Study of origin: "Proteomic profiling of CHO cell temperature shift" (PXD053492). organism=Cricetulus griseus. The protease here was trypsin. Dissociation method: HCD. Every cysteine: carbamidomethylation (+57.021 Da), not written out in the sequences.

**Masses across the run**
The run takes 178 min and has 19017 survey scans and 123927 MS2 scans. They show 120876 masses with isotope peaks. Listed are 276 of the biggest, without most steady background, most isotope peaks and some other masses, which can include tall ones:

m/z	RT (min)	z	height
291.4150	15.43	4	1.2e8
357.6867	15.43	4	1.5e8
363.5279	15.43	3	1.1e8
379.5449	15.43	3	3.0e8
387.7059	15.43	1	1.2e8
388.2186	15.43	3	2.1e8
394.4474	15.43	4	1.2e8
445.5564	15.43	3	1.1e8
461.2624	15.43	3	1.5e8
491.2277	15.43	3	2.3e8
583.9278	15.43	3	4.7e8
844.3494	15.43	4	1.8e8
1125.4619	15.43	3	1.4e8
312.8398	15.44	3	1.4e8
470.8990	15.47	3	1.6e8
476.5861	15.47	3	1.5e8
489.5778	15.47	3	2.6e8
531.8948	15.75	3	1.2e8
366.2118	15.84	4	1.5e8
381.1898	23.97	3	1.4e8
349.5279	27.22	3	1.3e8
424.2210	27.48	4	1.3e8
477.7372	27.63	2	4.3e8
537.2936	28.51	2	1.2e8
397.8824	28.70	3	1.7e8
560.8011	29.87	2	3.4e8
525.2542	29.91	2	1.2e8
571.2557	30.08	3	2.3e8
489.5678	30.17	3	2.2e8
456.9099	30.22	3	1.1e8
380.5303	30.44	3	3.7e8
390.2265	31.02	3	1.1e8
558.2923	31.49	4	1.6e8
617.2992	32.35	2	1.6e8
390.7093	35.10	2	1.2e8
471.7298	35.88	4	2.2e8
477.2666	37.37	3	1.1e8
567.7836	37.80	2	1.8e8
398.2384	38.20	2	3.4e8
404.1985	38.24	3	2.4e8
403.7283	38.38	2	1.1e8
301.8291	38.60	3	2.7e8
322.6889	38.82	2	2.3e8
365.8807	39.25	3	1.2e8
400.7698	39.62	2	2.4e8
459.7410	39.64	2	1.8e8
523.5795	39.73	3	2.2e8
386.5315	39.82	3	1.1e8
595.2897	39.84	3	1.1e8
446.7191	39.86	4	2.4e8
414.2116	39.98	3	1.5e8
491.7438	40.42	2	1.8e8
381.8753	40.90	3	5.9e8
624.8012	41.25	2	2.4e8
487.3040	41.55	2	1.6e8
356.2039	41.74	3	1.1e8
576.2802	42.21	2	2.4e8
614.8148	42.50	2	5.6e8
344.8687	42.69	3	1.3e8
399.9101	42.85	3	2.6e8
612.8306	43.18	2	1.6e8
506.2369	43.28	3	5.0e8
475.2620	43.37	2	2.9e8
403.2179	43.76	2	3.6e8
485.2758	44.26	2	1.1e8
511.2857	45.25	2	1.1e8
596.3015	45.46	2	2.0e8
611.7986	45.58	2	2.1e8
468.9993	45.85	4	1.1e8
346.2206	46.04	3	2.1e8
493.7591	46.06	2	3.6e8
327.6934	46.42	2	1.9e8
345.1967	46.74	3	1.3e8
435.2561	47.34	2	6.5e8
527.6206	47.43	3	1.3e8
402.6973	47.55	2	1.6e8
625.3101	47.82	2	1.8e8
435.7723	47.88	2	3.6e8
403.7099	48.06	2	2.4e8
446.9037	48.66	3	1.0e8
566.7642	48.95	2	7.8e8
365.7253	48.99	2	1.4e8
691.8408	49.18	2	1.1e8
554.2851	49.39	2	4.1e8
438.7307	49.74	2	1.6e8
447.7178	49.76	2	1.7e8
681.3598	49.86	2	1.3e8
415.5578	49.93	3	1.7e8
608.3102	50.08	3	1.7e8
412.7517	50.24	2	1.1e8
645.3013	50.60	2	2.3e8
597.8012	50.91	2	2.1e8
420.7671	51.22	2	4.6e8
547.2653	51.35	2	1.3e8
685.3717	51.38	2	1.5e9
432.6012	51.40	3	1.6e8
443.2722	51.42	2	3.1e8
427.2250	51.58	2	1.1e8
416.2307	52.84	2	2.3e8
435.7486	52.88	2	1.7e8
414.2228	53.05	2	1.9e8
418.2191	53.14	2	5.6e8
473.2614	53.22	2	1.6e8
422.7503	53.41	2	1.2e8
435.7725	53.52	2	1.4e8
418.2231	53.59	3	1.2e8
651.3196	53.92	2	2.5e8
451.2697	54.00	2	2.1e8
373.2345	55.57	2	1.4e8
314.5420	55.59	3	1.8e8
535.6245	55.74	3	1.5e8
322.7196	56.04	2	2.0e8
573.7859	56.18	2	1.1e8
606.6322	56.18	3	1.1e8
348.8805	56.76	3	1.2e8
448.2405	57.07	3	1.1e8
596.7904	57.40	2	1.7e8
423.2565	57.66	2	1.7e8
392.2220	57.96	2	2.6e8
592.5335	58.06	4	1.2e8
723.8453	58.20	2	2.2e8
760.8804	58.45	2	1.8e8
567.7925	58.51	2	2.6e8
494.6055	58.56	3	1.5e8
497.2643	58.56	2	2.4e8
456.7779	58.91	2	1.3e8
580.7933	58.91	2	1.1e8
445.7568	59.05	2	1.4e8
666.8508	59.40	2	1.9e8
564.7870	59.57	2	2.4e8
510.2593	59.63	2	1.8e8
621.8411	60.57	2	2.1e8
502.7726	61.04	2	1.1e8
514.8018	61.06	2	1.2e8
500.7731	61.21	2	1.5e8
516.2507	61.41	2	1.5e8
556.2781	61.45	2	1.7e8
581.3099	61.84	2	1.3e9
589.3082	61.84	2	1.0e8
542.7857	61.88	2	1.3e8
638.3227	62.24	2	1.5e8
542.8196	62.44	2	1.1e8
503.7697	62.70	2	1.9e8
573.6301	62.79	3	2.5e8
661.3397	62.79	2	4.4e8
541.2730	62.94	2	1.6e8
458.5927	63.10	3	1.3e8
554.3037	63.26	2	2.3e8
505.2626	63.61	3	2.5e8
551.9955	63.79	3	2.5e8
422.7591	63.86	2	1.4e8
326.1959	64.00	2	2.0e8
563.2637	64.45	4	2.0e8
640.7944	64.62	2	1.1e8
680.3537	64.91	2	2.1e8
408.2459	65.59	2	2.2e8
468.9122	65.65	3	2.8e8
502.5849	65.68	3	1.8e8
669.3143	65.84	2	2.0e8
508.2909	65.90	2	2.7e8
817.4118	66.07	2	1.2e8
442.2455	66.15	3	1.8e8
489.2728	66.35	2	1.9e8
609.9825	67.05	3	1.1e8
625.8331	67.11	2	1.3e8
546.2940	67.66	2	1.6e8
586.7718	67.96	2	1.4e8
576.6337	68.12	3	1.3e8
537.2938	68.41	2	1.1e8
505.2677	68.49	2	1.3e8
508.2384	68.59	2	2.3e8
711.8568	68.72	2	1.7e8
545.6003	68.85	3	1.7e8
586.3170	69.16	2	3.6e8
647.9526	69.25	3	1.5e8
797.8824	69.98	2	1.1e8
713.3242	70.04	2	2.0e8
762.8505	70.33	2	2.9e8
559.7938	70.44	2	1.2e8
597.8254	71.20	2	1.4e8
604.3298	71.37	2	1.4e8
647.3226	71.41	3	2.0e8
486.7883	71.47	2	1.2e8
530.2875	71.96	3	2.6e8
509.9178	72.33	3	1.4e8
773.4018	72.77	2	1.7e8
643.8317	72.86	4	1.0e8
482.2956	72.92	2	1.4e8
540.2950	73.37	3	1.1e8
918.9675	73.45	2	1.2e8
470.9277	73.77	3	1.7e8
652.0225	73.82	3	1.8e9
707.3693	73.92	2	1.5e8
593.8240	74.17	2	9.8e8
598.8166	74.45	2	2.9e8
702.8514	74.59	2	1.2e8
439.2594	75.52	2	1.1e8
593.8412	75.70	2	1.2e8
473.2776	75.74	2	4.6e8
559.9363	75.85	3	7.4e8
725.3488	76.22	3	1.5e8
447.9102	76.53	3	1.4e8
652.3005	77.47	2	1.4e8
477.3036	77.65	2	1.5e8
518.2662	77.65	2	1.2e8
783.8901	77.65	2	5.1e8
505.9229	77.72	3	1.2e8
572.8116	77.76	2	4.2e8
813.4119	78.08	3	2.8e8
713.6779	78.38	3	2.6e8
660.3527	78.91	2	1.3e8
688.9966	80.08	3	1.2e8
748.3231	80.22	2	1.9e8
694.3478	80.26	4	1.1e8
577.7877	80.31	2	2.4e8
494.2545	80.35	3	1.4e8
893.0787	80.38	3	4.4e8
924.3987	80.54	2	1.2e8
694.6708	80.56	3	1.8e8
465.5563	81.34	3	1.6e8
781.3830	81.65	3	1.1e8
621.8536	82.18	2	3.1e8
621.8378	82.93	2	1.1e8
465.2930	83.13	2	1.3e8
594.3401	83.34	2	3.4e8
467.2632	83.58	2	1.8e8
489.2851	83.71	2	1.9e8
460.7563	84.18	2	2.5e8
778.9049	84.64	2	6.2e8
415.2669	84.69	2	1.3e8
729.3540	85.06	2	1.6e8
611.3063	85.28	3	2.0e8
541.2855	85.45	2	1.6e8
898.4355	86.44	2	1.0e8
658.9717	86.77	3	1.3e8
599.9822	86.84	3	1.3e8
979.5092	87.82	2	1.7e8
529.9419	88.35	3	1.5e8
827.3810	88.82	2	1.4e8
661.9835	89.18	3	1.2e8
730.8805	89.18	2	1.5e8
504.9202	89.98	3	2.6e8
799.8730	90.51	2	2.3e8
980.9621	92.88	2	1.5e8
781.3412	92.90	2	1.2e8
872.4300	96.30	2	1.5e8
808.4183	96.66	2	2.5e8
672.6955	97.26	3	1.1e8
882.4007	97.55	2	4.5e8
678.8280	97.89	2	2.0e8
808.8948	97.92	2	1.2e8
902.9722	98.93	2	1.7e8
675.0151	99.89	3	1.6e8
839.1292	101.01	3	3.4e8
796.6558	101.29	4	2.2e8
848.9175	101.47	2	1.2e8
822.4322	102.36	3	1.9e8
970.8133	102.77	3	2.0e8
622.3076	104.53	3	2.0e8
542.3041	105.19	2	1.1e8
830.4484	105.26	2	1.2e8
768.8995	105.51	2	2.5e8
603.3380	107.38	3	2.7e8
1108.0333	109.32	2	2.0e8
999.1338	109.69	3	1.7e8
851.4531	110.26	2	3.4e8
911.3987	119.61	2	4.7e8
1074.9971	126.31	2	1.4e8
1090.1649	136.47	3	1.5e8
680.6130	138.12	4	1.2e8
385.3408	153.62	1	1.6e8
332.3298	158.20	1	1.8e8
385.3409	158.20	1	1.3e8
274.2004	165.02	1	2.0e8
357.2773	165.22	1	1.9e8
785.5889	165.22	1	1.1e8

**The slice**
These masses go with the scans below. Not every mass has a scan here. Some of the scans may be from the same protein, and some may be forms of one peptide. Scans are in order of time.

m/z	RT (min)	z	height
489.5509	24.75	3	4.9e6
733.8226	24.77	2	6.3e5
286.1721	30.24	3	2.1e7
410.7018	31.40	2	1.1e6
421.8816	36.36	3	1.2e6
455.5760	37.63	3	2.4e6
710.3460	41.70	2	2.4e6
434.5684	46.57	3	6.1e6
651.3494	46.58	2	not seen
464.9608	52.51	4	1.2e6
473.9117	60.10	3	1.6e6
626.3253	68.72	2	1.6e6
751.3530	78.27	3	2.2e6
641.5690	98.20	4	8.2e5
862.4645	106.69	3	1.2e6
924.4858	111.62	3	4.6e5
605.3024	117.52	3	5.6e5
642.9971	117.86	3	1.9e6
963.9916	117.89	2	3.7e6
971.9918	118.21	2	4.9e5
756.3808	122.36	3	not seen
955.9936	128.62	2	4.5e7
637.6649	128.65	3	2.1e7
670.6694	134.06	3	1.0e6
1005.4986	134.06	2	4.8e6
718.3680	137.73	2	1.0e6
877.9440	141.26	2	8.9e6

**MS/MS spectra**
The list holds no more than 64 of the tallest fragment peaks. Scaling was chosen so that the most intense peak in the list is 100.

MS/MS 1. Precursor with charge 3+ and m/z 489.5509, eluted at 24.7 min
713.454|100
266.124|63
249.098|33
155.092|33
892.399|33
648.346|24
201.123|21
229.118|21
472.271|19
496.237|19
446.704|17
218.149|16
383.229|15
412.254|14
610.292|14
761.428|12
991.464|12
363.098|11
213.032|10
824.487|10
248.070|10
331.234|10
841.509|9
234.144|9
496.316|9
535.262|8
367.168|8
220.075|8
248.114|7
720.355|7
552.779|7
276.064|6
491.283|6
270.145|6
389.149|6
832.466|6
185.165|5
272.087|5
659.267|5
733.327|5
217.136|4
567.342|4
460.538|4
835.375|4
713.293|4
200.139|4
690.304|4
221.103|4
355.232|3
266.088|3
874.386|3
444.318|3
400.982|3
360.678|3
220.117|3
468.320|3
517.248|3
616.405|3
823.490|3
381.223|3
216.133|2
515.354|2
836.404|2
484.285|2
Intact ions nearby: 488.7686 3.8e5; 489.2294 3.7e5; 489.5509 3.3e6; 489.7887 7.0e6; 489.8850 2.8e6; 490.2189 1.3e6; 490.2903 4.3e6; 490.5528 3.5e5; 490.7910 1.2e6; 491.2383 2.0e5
Proposed peptide: SCDLVGDNDKESK
Certainty: 99%
Could also be: none in contention
From: Cation-dependent mannose-6-phosphate receptor (M6pr, A0A8C2MCD2)
Peaks accounted for:
892.399 → y8
496.237 → y9++
446.704 → y8++
610.292 → y11++
991.464 → y9
363.098 → b3
248.070 → b2
234.144 → y2
220.075 → a2
720.355 → y6
552.779 → y10++
491.283 → y4
389.149 → int. CDL
460.538 → y12+++
835.375 → y7
690.304 → y12++
874.386 → y8-H2O
360.678 → y6++
216.133 → y2-H2O
Likely also present: HQPTAIIAK, charge 2, m/z 489.79; its peaks: y2 218.149, b2 266.124, y3 331.234, y4 444.318, y5 515.354, b5 535.262, y6 616.405, b6 648.346, y7 713.454, b7 761.428, b8 832.466, y8 841.509

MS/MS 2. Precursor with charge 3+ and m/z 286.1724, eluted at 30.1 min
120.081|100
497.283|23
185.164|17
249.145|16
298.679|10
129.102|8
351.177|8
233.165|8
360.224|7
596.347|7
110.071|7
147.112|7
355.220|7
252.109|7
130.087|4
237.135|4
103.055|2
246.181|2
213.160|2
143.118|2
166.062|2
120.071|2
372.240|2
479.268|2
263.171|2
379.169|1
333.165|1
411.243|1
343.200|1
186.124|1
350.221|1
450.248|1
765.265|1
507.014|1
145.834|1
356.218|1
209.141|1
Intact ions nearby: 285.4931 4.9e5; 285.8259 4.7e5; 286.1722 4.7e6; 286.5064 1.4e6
Proposed peptide: FLVHNVK
Certainty: 99%
Could also be: none in contention
From: 60S ribosomal protein L32 (Rpl32, A0A3L7H9B1)
Peaks accounted for:
120.081 → Imm-F
497.283 → b4
185.164 → int. LV-CO
249.145 → b4++
298.679 → y5++
129.102 → y1-H2O
351.177 → int. VHN
233.165 → a2
360.224 → b3
596.347 → y5
110.071 → Imm-H
147.112 → y1
355.220 → y6++
252.109 → int. HN
130.087 → y1-NH3
237.135 → int. VH
246.181 → y2
213.160 → int. LV
479.268 → b4-H2O
343.200 → y3-NH3

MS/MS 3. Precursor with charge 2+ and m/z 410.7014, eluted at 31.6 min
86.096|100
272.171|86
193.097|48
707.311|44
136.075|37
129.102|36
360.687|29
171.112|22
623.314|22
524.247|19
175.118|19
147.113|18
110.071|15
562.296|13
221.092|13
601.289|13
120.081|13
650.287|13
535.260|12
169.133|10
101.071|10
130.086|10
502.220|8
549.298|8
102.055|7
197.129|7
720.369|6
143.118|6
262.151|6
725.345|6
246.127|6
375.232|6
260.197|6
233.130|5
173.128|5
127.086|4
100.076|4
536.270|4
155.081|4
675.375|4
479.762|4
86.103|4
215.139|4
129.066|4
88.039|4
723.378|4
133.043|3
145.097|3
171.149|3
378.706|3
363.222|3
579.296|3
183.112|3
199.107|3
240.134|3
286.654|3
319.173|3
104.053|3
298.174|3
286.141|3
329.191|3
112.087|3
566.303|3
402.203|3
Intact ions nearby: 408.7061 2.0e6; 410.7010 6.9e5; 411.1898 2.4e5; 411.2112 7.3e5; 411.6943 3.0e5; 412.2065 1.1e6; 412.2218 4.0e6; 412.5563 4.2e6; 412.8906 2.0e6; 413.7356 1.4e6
Proposed peptide: LGDCISR
Certainty: 99%
Could also be: none in contention
From: CD166 antigen (Alcam, G3HRF8)
Peaks accounted for:
86.096 → Imm-L/I
707.311 → y6
171.112 → b2
175.118 → y1
650.287 → y5
535.260 → y4
143.118 → a2
262.151 → y2
375.232 → y3
88.039 → Imm-D
133.043 → Imm-C(cam)
286.141 → b3
112.087 → Imm-R-NH3

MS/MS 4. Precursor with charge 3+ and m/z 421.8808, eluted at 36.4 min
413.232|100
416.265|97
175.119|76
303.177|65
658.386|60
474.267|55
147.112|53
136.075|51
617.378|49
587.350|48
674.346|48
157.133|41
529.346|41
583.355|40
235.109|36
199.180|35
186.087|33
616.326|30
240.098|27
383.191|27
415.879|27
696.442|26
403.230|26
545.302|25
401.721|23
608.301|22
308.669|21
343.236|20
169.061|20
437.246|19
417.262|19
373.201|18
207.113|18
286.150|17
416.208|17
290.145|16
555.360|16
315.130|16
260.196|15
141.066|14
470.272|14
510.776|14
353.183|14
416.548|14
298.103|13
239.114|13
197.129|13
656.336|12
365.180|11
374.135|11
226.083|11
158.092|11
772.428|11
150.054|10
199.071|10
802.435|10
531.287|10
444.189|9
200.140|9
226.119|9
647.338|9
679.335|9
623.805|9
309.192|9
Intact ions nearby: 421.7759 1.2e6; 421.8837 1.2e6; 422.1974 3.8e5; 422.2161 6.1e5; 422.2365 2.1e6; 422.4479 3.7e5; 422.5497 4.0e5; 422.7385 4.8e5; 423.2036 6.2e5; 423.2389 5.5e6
Proposed peptide: QDFAKEEIQR
Certainty: 99%
Could also be: none in contention
From: Nuclear pore complex protein Nup88 isoform X2 (Nup88, A0A8C2QGG9)
Peaks accounted for:
416.265 → y3
175.119 → y1
303.177 → y2
674.346 → y5
415.879 → p-H2O+++
545.302 → y4
401.721 → y6++
437.246 → y7++
286.150 → y2-NH3
416.208 → p-NH3+++
510.776 → y8++
656.336 → y5-H2O
374.135 → b3-NH3
226.083 → b2-H2O
158.092 → y1-NH3
802.435 → y6
444.189 → b4-H2O

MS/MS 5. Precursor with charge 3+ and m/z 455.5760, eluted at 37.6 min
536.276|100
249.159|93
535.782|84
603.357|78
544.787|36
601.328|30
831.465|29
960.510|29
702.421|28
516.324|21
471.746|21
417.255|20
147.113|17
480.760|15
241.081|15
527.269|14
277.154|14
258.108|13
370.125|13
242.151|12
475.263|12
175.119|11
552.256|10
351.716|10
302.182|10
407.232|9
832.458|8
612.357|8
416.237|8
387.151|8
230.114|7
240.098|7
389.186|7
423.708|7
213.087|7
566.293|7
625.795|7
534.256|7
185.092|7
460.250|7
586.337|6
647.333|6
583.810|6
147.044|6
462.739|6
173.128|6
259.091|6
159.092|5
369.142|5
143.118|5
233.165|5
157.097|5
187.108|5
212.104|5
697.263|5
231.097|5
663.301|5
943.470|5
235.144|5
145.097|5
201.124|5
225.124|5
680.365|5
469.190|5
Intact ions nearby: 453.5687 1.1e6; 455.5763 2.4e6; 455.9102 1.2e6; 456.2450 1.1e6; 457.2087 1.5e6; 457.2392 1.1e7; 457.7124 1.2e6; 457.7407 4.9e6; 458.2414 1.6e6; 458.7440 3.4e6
Proposed peptide: YLQEEVSVNRK
Certainty: 99%
Could also be: none in contention
From: Septin-9 (Septin9, A0A9J7JUL8)
Peaks accounted for:
536.276 → y9-NH3++
249.159 → a2
535.782 → y9-H2O++
603.357 → y5
544.787 → y9++
601.328 → y10++
831.465 → y7
960.510 → y8
702.421 → y6
516.324 → y4
417.255 → y3
147.113 → y1
480.760 → y8++
241.081 → int. EE-H2O
277.154 → b2
258.108 → int. QE
242.151 → int. LQ
351.716 → y6++
302.182 → y5++
407.232 → y7-H2O++
416.237 → y7++
387.151 → int. QEE
230.114 → int. QE-CO
240.098 → int. QE-H2O
534.256 → b4
586.337 → y5-NH3
259.091 → int. EE
369.142 → int. QEE-H2O
187.108 → int. VS
231.097 → int. EE-CO
663.301 → b5

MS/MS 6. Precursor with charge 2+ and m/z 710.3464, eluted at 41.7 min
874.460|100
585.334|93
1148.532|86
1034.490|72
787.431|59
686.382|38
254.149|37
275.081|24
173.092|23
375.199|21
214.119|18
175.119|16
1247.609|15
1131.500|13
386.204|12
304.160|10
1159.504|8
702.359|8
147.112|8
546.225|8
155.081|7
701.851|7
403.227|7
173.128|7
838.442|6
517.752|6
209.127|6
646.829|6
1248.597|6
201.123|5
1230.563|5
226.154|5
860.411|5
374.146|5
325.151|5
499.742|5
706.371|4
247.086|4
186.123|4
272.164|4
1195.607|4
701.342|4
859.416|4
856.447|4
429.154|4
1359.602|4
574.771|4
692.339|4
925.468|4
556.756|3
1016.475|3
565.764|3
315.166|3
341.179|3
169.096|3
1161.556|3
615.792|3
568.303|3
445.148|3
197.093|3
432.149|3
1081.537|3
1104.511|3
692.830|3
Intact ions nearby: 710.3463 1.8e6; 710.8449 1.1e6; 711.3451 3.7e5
Proposed peptide: ATVNCSTTPIAER
Certainty: 99%
Could also be: none in contention
From: Nuclear pore complex protein Nup88 isoform X2 (Nup88, A0A8C2QGG9)
Peaks accounted for:
874.460 → y8
585.334 → y5
1148.532 → y10
1034.490 → y9
787.431 → y7
686.382 → y6
254.149 → b3-H2O
275.081 → int. NC
173.092 → b2
375.199 → y3
214.119 → int. VN
175.119 → y1
1247.609 → y11
1131.500 → y10-NH3
386.204 → b4
304.160 → y2
155.081 → b2-H2O
173.128 → int. TV-CO
517.752 → y9++
201.123 → int. TV
1230.563 → y11-NH3
374.146 → int. VNC
247.086 → int. NC-CO
186.123 → int. VN-CO
272.164 → b3
701.342 → p-H2O++
856.447 → y8-H2O
574.771 → y10++
1016.475 → y9-H2O
565.764 → y10-H2O++
315.166 → int. TVN
615.792 → y11-NH3++
568.303 → y5-NH3

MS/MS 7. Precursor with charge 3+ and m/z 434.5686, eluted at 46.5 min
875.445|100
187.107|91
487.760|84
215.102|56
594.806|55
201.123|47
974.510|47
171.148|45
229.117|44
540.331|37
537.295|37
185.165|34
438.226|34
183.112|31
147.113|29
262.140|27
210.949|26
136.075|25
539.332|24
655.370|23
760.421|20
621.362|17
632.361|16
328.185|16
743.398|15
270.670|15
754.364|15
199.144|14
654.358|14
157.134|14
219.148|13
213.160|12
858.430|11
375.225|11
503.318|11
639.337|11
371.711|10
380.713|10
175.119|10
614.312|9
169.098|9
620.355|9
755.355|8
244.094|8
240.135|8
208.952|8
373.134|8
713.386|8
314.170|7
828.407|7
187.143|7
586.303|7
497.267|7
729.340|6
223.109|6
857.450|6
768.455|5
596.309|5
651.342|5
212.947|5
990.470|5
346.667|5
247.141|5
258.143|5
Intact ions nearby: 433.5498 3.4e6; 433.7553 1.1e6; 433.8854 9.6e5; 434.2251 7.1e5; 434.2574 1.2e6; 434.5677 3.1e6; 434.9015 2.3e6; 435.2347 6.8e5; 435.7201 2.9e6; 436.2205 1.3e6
Proposed peptide: LDVVDQEKIDK
Certainty: 99%
Could also be: none in contention
From: phosphopyruvate hydratase (LOC113830659, A0A9J7JD91)
Peaks accounted for:
875.445 → y7
187.107 → int. DV-CO
487.760 → y8++
215.102 → int. DV
594.806 → y10++
201.123 → a2
974.510 → y8
171.148 → int. VV-CO
229.117 → b2
537.295 → y9++
438.226 → y7++
147.113 → y1
262.140 → y2
760.421 → y6
632.361 → y5
328.185 → b3
743.398 → y6-NH3
199.144 → int. VV
858.430 → y7-NH3
375.225 → y3
503.318 → y4
371.711 → y6-H2O++
380.713 → y6++
244.094 → int. DQ
240.135 → int. EK-H2O
373.134 → int. DQE
314.170 → int. DVV
258.143 → int. EK

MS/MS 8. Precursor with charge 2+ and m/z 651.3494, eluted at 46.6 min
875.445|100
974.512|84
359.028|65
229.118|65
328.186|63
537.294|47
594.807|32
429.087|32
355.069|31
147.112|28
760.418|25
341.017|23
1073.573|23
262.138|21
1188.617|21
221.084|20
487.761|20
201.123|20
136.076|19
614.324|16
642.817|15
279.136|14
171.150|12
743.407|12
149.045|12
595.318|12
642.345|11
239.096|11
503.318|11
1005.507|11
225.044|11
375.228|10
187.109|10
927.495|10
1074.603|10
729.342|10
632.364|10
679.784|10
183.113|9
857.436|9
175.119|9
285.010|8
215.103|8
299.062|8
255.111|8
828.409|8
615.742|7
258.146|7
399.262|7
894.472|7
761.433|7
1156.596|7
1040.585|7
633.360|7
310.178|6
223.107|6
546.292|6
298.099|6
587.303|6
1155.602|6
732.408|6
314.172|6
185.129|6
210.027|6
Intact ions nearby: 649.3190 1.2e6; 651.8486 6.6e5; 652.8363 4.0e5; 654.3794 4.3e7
Same neutral mass as scan 7, at another charge and at about the same time. Recurring here: scan 7's y4, y5, y6, y7, y8, y8++, y9++ and y10++.
Proposed peptide: LDVVDQEKIDK
Certainty: 99%
Could also be: none in contention
From: phosphopyruvate hydratase (LOC113830659, A0A9J7JD91)
Peaks accounted for:
875.445 → y7
974.512 → y8
229.118 → b2
328.186 → b3
537.294 → y9++
594.807 → y10++
147.112 → y1
760.418 → y6
1073.573 → y9
262.138 → y2
1188.617 → y10
487.761 → y8++
201.123 → a2
642.345 → p-H2O++
503.318 → y4
187.109 → int. DV-CO
632.364 → y5
857.436 → y7-H2O
215.103 → int. DV
258.146 → int. EK
310.178 → b3-H2O
314.172 → int. DVV

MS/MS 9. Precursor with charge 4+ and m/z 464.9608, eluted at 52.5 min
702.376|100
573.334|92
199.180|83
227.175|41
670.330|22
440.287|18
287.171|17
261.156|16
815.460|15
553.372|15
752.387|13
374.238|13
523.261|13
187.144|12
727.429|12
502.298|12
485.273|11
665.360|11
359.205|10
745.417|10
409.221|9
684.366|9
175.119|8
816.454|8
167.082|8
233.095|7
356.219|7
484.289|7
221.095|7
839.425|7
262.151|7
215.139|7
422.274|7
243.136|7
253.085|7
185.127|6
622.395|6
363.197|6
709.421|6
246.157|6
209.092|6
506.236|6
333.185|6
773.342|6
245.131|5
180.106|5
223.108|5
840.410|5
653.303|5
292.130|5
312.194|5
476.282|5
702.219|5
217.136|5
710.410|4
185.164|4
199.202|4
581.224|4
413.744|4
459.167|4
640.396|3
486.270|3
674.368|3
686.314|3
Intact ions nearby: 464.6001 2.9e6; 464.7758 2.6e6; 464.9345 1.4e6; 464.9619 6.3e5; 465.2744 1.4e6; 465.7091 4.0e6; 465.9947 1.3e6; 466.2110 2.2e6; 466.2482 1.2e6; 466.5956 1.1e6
Proposed peptide: SSQYDLDFKSPDDPSR
Certainty: 60%
Could also be: something else, 40%
From: a variant or close relative of phosphopyruvate hydratase (LOC113830659, A0A9J7JD91), if the peptide is right
Peaks accounted for:
359.205 → y3
175.119 → y1
262.151 → y2
773.342 → y7
180.106 → y3++
581.224 → b5
686.314 → y6
Likely also present: IIEPLTSR, charge 2, m/z 464.78; its peaks: b2 227.175, b3 356.219, y3 363.197, y4 476.282, y5 573.334, y6 702.376, y7 815.460

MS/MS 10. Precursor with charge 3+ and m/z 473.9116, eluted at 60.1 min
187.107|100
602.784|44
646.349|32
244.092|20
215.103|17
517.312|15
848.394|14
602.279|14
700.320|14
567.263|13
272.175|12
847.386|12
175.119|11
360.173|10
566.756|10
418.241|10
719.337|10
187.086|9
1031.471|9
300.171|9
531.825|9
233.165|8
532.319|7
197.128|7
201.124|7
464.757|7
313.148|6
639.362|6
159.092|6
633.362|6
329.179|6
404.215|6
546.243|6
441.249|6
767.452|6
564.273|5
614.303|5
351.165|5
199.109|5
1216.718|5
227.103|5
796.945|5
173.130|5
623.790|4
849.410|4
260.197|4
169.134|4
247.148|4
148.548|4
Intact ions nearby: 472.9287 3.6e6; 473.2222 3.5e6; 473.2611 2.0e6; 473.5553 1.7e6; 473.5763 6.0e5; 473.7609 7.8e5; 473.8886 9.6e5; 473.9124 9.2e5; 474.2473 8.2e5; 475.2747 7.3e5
Proposed peptide: unidentified

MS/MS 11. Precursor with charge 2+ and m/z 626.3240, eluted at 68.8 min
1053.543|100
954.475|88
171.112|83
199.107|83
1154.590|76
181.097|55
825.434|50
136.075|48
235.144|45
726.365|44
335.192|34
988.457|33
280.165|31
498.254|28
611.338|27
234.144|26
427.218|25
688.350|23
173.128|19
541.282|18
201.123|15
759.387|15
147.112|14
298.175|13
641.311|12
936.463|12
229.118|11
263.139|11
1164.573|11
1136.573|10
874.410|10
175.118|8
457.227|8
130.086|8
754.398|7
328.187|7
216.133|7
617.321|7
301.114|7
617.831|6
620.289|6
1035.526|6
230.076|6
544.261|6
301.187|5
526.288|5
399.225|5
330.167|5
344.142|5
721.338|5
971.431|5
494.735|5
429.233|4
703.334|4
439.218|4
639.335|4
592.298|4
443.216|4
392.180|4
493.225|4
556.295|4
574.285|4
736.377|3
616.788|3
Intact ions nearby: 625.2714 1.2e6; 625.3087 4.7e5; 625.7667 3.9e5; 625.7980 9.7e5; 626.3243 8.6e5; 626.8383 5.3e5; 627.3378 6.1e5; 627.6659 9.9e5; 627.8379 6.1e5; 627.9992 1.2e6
Proposed peptide: PTVEVDLYTSK
Certainty: 99%
Could also be: none in contention
From: phosphopyruvate hydratase (LOC113830659, A0A9J7JD91)
Peaks accounted for:
1053.543 → y9
954.475 → y8
171.112 → a2
199.107 → b2
1154.590 → y10
181.097 → b2-H2O
825.434 → y7
136.075 → Imm-Y
726.365 → y6
335.192 → y3
280.165 → b3-H2O
498.254 → y4
611.338 → y5
234.144 → y2
427.218 → b4
173.128 → int. TV-CO
201.123 → int. TV
147.112 → y1
298.175 → b3
641.311 → b6
936.463 → y8-H2O
229.118 → int. VE
1136.573 → y10-H2O
457.227 → int. EVDL
130.086 → y1-NH3
754.398 → b7
328.187 → int. VEV
216.133 → y2-H2O
617.321 → p-H2O++
1035.526 → y9-H2O
526.288 → b5
399.225 → a4
330.167 → int. TVE
344.142 → int. EVD
429.233 → int. TVEV
443.216 → int. VEVD
392.180 → int. DLY
493.225 → int. DLYT

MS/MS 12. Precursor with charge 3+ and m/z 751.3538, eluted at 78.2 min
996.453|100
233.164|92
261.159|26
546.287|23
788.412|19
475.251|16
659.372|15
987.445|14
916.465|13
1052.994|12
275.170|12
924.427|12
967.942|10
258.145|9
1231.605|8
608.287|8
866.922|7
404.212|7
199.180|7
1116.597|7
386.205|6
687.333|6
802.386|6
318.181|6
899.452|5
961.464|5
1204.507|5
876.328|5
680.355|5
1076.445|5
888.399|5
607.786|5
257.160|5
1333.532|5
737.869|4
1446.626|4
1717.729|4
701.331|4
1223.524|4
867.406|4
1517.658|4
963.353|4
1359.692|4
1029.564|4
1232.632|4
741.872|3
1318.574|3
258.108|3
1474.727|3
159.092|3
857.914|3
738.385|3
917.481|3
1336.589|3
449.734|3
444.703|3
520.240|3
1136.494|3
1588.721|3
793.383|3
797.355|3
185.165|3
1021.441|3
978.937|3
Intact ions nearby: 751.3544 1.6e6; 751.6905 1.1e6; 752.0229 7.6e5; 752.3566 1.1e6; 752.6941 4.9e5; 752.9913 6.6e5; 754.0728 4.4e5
Proposed peptide: FLGSDEEDKDSLQELAAEQK
Certainty: 99%
Could also be: none in contention
From: Nuclear pore complex protein Nup88 isoform X2 (Nup88, A0A8C2QGG9)
Peaks accounted for:
996.453 → y18++
233.164 → a2
261.159 → b2
546.287 → y5
788.412 → y7
475.251 → y4
659.372 → y6
987.445 → y18-H2O++
916.465 → y8
1052.994 → y19++
275.170 → y2
924.427 → y16++
967.942 → y17++
258.145 → y2-NH3
1231.605 → y11
866.922 → y15++
404.212 → y3
1116.597 → y10
386.205 → y3-H2O
802.386 → y14++
318.181 → b3
899.452 → y8-NH3
680.355 → y12++
257.160 → y2-H2O
737.869 → y13++
1446.626 → b13-H2O
1223.524 → b11
1359.692 → y12
1029.564 → y9
1318.574 → b12-H2O
258.108 → int. QE
1474.727 → y13
857.914 → y15-H2O++
1336.589 → b12
449.734 → y8-H2O++
520.240 → b5
793.383 → y14-H2O++
797.355 → b14++
1021.441 → b9

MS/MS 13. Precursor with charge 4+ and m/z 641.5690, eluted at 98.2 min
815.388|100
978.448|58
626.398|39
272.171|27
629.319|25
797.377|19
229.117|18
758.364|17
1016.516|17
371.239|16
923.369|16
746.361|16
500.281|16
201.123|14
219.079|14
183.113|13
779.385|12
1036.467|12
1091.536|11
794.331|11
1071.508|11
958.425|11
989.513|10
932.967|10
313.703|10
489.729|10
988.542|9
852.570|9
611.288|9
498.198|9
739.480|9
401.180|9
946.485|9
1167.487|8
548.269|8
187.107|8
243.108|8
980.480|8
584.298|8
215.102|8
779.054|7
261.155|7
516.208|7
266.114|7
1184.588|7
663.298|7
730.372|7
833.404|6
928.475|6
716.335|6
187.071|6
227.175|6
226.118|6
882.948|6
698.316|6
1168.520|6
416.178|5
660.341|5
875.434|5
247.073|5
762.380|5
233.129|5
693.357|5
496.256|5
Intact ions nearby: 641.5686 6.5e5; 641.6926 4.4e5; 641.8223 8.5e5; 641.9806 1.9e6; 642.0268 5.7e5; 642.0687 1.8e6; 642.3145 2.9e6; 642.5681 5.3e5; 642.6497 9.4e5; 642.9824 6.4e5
Proposed peptide: LDVVDQEKIDKLMIEMDGTENK
Certainty: 90%
Could also be: none in contention
From: phosphopyruvate hydratase (LOC113830659, A0A9J7JD91)
Peaks accounted for:
229.117 → b2
923.369 → y8
201.123 → a2
779.385 → y20+++ iso1
1036.467 → y9
794.331 → y7
1167.487 → y10
548.269 → y5
779.054 → y20+++
261.155 → y2
663.298 → y6
882.948 → y15++
Likely also present: EGPYSISVLYGEEEVPR, charge 3, m/z 641.98; its peaks: b2 187.071, y2 272.171, y3 371.239, y4 500.281, y5 629.319, y6 758.364, y7 815.388, b8 833.404, b9 946.485, y8 978.448, y9 1091.536

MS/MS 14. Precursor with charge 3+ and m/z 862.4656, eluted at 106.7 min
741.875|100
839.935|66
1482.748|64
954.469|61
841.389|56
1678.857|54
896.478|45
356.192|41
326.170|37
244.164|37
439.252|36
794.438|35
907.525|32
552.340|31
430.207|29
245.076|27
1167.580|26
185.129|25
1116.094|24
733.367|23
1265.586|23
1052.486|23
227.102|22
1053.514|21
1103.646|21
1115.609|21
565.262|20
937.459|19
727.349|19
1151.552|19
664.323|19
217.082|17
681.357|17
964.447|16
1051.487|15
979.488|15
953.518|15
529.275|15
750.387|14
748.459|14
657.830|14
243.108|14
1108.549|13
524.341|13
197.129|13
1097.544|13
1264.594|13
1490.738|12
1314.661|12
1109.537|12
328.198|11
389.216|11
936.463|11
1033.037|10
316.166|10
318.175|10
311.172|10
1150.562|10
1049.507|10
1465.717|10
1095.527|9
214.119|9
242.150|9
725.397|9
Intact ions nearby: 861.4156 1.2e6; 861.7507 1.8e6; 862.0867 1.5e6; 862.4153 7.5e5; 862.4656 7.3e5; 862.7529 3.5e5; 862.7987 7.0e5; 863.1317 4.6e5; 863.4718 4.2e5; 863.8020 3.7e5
Proposed peptide: LAGNPEVILPVPAFNVINGGSHAGNK
Certainty: 99%
Could also be: none in contention
From: phosphopyruvate hydratase (LOC113830659, A0A9J7JD91)
Peaks accounted for:
741.875 → y15++
839.935 → y17++
1482.748 → y15
954.469 → y10
841.389 → y9
1678.857 → y17
896.478 → y18++
356.192 → b4
326.170 → int. PEV
439.252 → int. PEVI
794.438 → b8
907.525 → b9
552.340 → int. PEVIL
430.207 → int. PAFN
1167.580 → y12
185.129 → b2
733.367 → y15-NH3++
227.102 → int. PE
1103.646 → b11
1115.609 → y22++
565.262 → b6-NH3
937.459 → y10-NH3
727.349 → y8
664.323 → b7-NH3
681.357 → b7
529.275 → int. PAFNV
657.830 → y13++
243.108 → int. AGN
197.129 → int. PV
1314.661 → y13
328.198 → a4
389.216 → y4
936.463 → y10-H2O
316.166 → int. PAF
318.175 → y3
1150.562 → y12-NH3
1465.717 → y15-NH3
214.119 → int. NV
242.150 → b3

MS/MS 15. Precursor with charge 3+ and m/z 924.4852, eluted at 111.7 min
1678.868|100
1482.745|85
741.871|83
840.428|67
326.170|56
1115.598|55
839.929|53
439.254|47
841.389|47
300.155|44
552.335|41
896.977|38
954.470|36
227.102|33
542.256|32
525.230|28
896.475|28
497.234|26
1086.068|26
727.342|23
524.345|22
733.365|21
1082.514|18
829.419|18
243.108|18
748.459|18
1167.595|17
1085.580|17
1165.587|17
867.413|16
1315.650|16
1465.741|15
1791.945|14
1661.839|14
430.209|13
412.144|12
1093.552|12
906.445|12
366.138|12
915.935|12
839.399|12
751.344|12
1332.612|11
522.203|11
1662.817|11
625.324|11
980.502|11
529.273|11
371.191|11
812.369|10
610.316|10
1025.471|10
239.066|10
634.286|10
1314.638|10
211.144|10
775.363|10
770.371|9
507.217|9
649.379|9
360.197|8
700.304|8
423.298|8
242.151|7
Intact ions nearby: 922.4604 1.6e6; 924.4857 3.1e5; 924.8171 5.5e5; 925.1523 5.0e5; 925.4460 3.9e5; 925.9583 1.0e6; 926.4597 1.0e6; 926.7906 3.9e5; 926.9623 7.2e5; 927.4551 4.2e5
Against scan 14, the neutral mass is about 186.06 Da heavier. Shared peaks include that scan's y12, y13, y15, y15++, y17, y17++, y18++ and y22++. Moved by the same mass: scan 14's b2 to 371.191 (b4 here), b4 to 542.256 (b6 here), b7 to 867.413 (b9 here), b8 to 980.502 (b10 here).
Proposed peptide: ADLAGNPEVILPVPAFNVINGGSHAGNK
Certainty: 90%
Could also be: none in contention
From: phosphopyruvate hydratase (LOC113830659, A0A9J7JD91)
Peaks accounted for:
1678.868 → y17
1482.745 → y15
741.871 → y15++
840.428 → y17++ iso1
326.170 → int. PEV
1115.598 → y22++
839.929 → y17++
439.254 → int. PEVI
841.389 → y9
300.155 → b3
552.335 → int. PEVIL
896.977 → y18++ iso1
954.470 → y10
227.102 → int. PE
542.256 → b6
525.230 → b6-NH3
896.475 → y18++
727.342 → y8
733.365 → y15-NH3++
243.108 → int. AGN
1167.595 → y12
867.413 → b9
1791.945 → y18
1661.839 → y17-NH3
430.209 → int. PAFN
980.502 → b10
529.273 → int. PAFNV
371.191 → b4
1314.638 → y13
211.144 → int. LP
423.298 → int. VILP
242.151 → int. LAG

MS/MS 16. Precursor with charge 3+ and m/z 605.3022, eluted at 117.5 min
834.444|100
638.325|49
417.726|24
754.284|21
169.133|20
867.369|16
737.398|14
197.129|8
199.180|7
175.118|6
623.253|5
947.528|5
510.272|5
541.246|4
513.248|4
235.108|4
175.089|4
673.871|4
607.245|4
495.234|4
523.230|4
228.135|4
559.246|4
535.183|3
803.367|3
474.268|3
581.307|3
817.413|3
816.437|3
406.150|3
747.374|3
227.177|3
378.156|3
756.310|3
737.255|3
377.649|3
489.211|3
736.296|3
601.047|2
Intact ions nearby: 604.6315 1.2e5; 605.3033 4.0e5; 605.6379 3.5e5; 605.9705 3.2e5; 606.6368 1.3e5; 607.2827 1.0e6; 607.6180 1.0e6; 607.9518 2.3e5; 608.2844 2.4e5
Proposed peptide: AM(ox)QEFMILPVGASTFR
Certainty: 60%
Could also be: AMQEFM(ox)ILPVGASTFR, 35%
The site of the modification is ambiguous.
From: phosphopyruvate hydratase (LOC113830659, A0A9J7JD91)
Peaks accounted for, assuming the first:
834.444 → y8
638.325 → y6
417.726 → y8++
754.284 → b6
169.133 → int. PV-CO
867.369 → b7
737.398 → y7
197.129 → int. PV
175.118 → y1
623.253 → b5
947.528 → y9
510.272 → y4
228.135 → int. VGA
559.246 → b5-CH4SO
474.268 → y9++
581.307 → y5
817.413 → y8-NH3
816.437 → y8-H2O
737.255 → b6-NH3

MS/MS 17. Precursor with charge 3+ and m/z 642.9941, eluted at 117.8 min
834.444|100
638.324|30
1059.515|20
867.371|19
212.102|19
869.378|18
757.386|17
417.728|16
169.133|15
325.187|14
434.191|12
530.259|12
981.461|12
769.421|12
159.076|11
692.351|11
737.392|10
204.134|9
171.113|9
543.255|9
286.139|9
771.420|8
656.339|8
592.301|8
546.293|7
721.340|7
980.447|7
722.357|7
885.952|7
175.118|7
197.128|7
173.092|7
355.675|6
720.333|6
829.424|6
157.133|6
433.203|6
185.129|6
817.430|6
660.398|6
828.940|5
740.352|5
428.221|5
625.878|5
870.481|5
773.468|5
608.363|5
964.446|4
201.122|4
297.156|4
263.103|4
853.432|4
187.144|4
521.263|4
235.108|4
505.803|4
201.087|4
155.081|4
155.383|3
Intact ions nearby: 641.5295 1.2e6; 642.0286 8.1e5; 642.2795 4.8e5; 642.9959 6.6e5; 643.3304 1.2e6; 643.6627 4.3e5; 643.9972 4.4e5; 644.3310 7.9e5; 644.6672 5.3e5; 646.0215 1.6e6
Proposed peptide: LAMQEFM(ox)ILPVGASTFR
Certainty: 95%
Could also be: none in contention
From: phosphopyruvate hydratase (LOC113830659, A0A9J7JD91)
Peaks accounted for:
834.444 → y8
638.324 → y6
867.371 → b7
417.728 → y8++
325.187 → int. PVGA
737.392 → y7
980.447 → b8
175.118 → y1
720.333 → b6
157.133 → a2
185.129 → b2

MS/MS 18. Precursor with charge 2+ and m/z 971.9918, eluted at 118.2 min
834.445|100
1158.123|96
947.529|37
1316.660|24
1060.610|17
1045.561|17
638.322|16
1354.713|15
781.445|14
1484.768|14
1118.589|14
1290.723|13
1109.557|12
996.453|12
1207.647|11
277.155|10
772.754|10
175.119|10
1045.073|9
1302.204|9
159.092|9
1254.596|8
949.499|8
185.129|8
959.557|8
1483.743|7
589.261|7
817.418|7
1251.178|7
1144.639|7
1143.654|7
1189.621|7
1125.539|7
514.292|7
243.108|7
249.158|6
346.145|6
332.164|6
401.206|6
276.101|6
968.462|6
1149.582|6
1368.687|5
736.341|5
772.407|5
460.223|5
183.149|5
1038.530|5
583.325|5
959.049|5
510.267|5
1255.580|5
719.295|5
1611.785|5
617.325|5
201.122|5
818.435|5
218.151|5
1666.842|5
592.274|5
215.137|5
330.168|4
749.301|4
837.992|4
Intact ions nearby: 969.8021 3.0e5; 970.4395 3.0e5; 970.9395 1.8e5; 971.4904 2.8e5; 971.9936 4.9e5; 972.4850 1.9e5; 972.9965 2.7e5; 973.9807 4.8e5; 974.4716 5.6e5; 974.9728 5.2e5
Relative to scan 17, this peptide measures about 16.01 Da heavier. The peaks in common include that scan's b2, y1, y6 and y8. Shifted by that mass: that scan's b6 to 736.341, b8 to 996.453.
Proposed peptide: LAM(ox)QEFM(ox)ILPVGASTFR
Certainty: 99%
Could also be: none in contention
From: phosphopyruvate hydratase (LOC113830659, A0A9J7JD91)
Peaks accounted for:
834.445 → y8
947.529 → y9
1060.610 → y10
638.322 → y6
1354.713 → y12
1290.723 → y12-CH4SO
996.453 → b8
1207.647 → y11
175.119 → y1
185.129 → b2
1483.743 → y13
589.261 → b5
817.418 → y8-NH3
1143.654 → y11-CH4SO
1189.621 → y11-H2O
332.164 → b3
276.101 → int. M(ox)Q
968.462 → a8
736.341 → b6
460.223 → b4
510.267 → y4
719.295 → b6-NH3

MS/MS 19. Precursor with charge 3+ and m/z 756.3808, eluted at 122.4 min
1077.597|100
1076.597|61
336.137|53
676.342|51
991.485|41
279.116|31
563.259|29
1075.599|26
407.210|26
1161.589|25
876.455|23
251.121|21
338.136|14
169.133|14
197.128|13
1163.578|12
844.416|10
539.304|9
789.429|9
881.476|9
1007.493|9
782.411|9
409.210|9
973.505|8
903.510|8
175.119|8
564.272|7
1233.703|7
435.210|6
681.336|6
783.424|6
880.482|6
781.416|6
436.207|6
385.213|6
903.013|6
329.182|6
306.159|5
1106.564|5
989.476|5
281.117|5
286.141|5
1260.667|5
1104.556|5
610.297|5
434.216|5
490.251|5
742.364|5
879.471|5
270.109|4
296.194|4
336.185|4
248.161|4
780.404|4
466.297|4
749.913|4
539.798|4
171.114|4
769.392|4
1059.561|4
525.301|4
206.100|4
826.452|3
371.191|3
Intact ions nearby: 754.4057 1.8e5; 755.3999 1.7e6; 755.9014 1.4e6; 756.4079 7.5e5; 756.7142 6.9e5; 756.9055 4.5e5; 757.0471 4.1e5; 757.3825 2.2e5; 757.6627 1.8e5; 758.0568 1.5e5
Proposed peptide: EKAPVDFGYVGIDSILEQMR
Certainty: 99%
Could also be: none in contention
From: Septin-9 (Septin9, A0A9J7JUL8)
Peaks accounted for:
676.342 → y5
991.485 → y8
563.259 → y4
1161.589 → y10
876.455 → y7
1163.578 → b11
844.416 → b8
789.429 → y6
1007.493 → b9
409.210 → b4-NH3
175.119 → y1
329.182 → b3
306.159 → y2
1106.564 → b10
989.476 → b9-H2O
286.141 → int. GID
1260.667 → y11
1104.556 → y9
434.216 → y3
769.392 → b7-H2O
525.301 → b5
371.191 → int. LEQ

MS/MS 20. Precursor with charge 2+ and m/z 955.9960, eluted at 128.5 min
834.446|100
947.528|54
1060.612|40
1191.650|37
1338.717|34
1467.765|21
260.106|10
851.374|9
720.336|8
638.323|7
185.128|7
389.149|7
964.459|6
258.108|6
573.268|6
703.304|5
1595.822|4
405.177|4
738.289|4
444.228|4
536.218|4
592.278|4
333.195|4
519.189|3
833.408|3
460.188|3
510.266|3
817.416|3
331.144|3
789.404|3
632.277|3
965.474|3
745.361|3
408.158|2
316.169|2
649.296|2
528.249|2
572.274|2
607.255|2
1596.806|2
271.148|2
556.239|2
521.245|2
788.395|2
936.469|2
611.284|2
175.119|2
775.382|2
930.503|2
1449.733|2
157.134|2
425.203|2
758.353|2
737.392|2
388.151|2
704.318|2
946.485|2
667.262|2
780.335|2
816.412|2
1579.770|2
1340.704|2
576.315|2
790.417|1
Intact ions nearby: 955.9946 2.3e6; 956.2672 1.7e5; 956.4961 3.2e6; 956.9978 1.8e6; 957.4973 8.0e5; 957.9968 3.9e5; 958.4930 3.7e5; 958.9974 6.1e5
Relative to scan 17, the neutral mass is about 15.98 Da lighter. Shared peaks include scan 17's b2, b6, y1, y6, y7 and y8. Moved by the same mass: scan 17's b7 to 851.374, b8 to 964.459.
Proposed peptide: LAMQEFMILPVGASTFR
Certainty: 99%
Could also be: none in contention
From: phosphopyruvate hydratase (LOC113830659, A0A9J7JD91)
Peaks accounted for:
834.446 → y8
947.528 → y9
1060.612 → y10
1191.650 → y11
1338.717 → y12
1467.765 → y13
260.106 → int. MQ
851.374 → b7
720.336 → b6
638.323 → y6
185.128 → b2
389.149 → int. MQE
964.459 → b8
258.108 → int. QE
573.268 → b5
703.304 → b6-NH3
1595.822 → y14
405.177 → int. QEF
444.228 → b4
536.218 → int. MQEF
460.188 → int. AMQE
510.266 → y4
817.416 → y8-NH3
331.144 → int. AMQ
789.404 → y14-H2O++
408.158 → int. EFM
316.169 → b3
556.239 → b5-NH3
521.245 → int. EFMI
936.469 → a8
175.119 → y1
930.503 → y9-NH3
157.134 → a2
737.392 → y7

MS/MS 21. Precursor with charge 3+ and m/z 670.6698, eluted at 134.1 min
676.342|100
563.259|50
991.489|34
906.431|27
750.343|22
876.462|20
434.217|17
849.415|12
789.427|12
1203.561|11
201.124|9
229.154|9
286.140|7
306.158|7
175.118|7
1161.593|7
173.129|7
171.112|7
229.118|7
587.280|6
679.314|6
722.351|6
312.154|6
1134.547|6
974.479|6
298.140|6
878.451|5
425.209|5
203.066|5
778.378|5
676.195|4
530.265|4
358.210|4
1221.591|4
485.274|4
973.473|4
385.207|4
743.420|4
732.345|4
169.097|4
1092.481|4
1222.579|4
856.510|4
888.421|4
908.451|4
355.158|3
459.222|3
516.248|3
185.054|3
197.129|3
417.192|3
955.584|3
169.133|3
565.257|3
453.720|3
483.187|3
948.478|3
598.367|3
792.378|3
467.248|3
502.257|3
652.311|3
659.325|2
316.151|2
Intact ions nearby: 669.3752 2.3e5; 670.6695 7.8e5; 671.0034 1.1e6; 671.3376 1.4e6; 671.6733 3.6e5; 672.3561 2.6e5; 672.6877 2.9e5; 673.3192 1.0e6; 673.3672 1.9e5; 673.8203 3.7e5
Relative to scan 19, the neutral mass is about 257.13 Da lighter. The peaks in common include that scan's y2, y3, y4, y5, y6, y7, y8 and y10. Moved by the same mass: scan 19's b8 to 587.280 (b6 here), b9 to 750.343 (b7 here), b10 to 849.415 (b8 here), b11 to 906.431 (b9 here).
Proposed peptide: APVDFGYVGIDSILEQMR
Certainty: 99%
Could also be: none in contention
From: Septin-9 (Septin9, A0A9J7JUL8)
Peaks accounted for:
676.342 → y5
563.259 → y4
991.489 → y8
906.431 → b9
750.343 → b7
876.462 → y7
434.217 → y3
849.415 → b8
789.427 → y6
1203.561 → b12-H2O
201.124 → int. SI
286.140 → int. GID
306.158 → y2
175.118 → y1
1161.593 → y10
173.129 → int. SI-CO
171.112 → int. GI
229.118 → int. ID
587.280 → b6
722.351 → a7
312.154 → int. PVD
1134.547 → b11
298.140 → int. IDS-H2O
203.066 → int. DS
530.265 → b5
1221.591 → b12
973.473 → y8-H2O
385.207 → int. VGID
169.097 → b2
888.421 → b9-H2O
459.222 → int. PVDF
516.248 → int. PVDFG
185.054 → int. DS-H2O
197.129 → int. PV
417.192 → y3-NH3
169.133 → int. PV-CO
483.187 → int. DFGY
659.325 → y5-NH3
316.151 → int. IDS

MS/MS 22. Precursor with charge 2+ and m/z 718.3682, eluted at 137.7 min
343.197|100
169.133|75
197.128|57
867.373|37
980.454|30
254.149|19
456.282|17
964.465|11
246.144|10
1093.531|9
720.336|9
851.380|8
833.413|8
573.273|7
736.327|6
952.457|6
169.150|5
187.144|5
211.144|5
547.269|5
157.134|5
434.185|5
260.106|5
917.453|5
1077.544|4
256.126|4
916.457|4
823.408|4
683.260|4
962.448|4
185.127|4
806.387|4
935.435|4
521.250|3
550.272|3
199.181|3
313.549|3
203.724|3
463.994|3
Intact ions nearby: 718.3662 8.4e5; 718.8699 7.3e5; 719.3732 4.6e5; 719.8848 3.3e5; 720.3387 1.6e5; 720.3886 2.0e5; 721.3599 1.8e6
Against scan 17, this peptide measures about 491.24 Da lighter. Shared peaks include that scan's b2, b6, b7 and b8. Shifted by that mass: scan 17's y8 to 343.197 (y4 here).
Proposed peptide: LAMQEFM(ox)ILPVGA
Certainty: 90%
Could also be: LAM(ox)QEFMILPVGA, 5%
The site of the modification is ambiguous.
From: phosphopyruvate hydratase (LOC113830659, A0A9J7JD91)
Peaks accounted for, assuming the first:
343.197 → y4
169.133 → int. PV-CO
197.128 → int. PV
867.373 → b7
980.454 → b8
254.149 → int. PVG
456.282 → y5
246.144 → y3
1093.531 → b9
720.336 → b6
573.273 → b5
952.457 → a8
211.144 → int. LP
157.134 → a2
260.106 → int. MQ
917.453 → b8-CH4SO iso1
916.457 → b8-CH4SO
962.448 → b8-H2O
185.127 → b2

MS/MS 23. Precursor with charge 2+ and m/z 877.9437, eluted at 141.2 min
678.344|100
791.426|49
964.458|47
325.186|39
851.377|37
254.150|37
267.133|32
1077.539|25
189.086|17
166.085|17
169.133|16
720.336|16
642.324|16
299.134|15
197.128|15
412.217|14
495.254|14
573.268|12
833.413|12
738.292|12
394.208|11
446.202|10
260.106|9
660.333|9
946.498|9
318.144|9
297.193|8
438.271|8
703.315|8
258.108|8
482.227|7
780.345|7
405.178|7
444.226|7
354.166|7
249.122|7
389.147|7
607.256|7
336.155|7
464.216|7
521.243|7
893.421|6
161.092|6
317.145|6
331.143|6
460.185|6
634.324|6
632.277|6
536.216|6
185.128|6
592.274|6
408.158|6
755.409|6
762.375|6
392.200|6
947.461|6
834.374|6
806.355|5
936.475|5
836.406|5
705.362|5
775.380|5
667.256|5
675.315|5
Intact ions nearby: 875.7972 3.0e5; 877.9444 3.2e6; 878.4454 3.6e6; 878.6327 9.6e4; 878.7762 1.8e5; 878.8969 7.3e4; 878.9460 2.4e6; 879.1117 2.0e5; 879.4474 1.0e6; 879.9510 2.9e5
Compared with scan 20, this peptide measures about 156.10 Da lighter. Recurring here: scan 20's b2, b4, b5, b6, b7 and b8. Moved by the same mass: scan 20's y4 to 354.166 (y3 here), y6 to 482.227 (y5 here), y8 to 678.344 (y7 here), y9 to 791.426 (y8 here).
Proposed peptide: LAMQEFMILPVGASTF
Certainty: 99%
Could also be: none in contention
From: phosphopyruvate hydratase (LOC113830659, A0A9J7JD91)
Peaks accounted for:
678.344 → y7
791.426 → y8
964.458 → b8
325.186 → int. PVGA
851.377 → b7
254.150 → int. PVG
267.133 → y2
1077.539 → b9
189.086 → int. ST
166.085 → y1
169.133 → int. PV-CO
720.336 → b6
197.128 → int. PV
412.217 → int. PVGAS
573.268 → b5
260.106 → int. MQ
660.333 → y7-H2O
703.315 → b6-NH3
258.108 → int. QE
482.227 → y5
405.178 → int. QEF
444.226 → b4
354.166 → y3
249.122 → y2-H2O
389.147 → int. MQE
336.155 → y3-H2O
464.216 → y5-H2O
521.243 → int. EFMI
161.092 → int. ST-CO
317.145 → int. GAST
331.143 → int. AMQ
460.185 → int. AMQE
536.216 → int. MQEF
185.128 → b2
408.158 → int. EFM
392.200 → int. FMI

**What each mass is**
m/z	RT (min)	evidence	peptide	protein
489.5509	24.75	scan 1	SCDLVGDNDKESK	M6pr
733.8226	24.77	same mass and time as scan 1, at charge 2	SCDLVGDNDKESK	M6pr
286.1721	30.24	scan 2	FLVHNVK	Rpl32
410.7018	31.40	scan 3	LGDCISR	Alcam
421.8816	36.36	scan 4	QDFAKEEIQR	Nup88
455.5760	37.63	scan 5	YLQEEVSVNRK	Septin9
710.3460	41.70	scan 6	ATVNCSTTPIAER	Nup88
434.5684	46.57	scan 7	LDVVDQEKIDK	phosphopyruvate hydratase (A0A9J7JD91)
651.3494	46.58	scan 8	LDVVDQEKIDK	phosphopyruvate hydratase (A0A9J7JD91)
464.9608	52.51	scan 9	SSQYDLDFKSPDDPSR (uncertain)	a variant or close relative of phosphopyruvate hydratase (A0A9J7JD91), if the peptide is right
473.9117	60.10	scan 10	unknown	-
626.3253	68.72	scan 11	PTVEVDLYTSK	phosphopyruvate hydratase (A0A9J7JD91)
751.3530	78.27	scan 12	FLGSDEEDKDSLQELAAEQK	Nup88
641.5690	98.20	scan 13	LDVVDQEKIDKLMIEMDGTENK	phosphopyruvate hydratase (A0A9J7JD91)
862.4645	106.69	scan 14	LAGNPEVILPVPAFNVINGGSHAGNK	phosphopyruvate hydratase (A0A9J7JD91)
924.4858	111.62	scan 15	ADLAGNPEVILPVPAFNVINGGSHAGNK	phosphopyruvate hydratase (A0A9J7JD91)
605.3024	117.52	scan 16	AM(ox)QEFMILPVGASTFR (site uncertain)	phosphopyruvate hydratase (A0A9J7JD91)
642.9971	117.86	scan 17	LAMQEFM(ox)ILPVGASTFR	phosphopyruvate hydratase (A0A9J7JD91)
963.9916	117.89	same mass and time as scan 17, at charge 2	LAMQEFM(ox)ILPVGASTFR	phosphopyruvate hydratase (A0A9J7JD91)
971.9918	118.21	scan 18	LAM(ox)QEFM(ox)ILPVGASTFR	phosphopyruvate hydratase (A0A9J7JD91)
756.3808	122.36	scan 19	EKAPVDFGYVGIDSILEQMR	Septin9
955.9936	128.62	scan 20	LAMQEFMILPVGASTFR	phosphopyruvate hydratase (A0A9J7JD91)
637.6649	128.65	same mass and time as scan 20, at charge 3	LAMQEFMILPVGASTFR	phosphopyruvate hydratase (A0A9J7JD91)
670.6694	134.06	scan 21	APVDFGYVGIDSILEQMR	Septin9
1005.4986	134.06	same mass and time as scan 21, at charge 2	APVDFGYVGIDSILEQMR	Septin9
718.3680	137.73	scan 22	LAMQEFM(ox)ILPVGA (site uncertain)	phosphopyruvate hydratase (A0A9J7JD91)
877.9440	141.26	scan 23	LAMQEFMILPVGASTF	phosphopyruvate hydratase (A0A9J7JD91)

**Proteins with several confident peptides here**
- Scans 4, 6 and 12: 3 peptides of Nuclear pore complex protein Nup88 isoform X2 (Nup88, A0A8C2QGG9). These scans cover residues 158-170, 434-453 and 587-596 of its 748 residues.
- Scans 5, 19 and 21: 3 peptides of Septin-9 (Septin9, A0A9J7JUL8). These scans cover residues 290-309 and 410-420 of its 606 residues.
- Scans 7, 8, 11, 13, 14, 15, 16, 17, 18, 20, 22 and 23: 9 peptides of phosphopyruvate hydratase (LOC113830659, A0A9J7JD91). These scans cover residues 18-28, 82-103 and 135-179 of its 434 residues. Scan 9 may belong here too.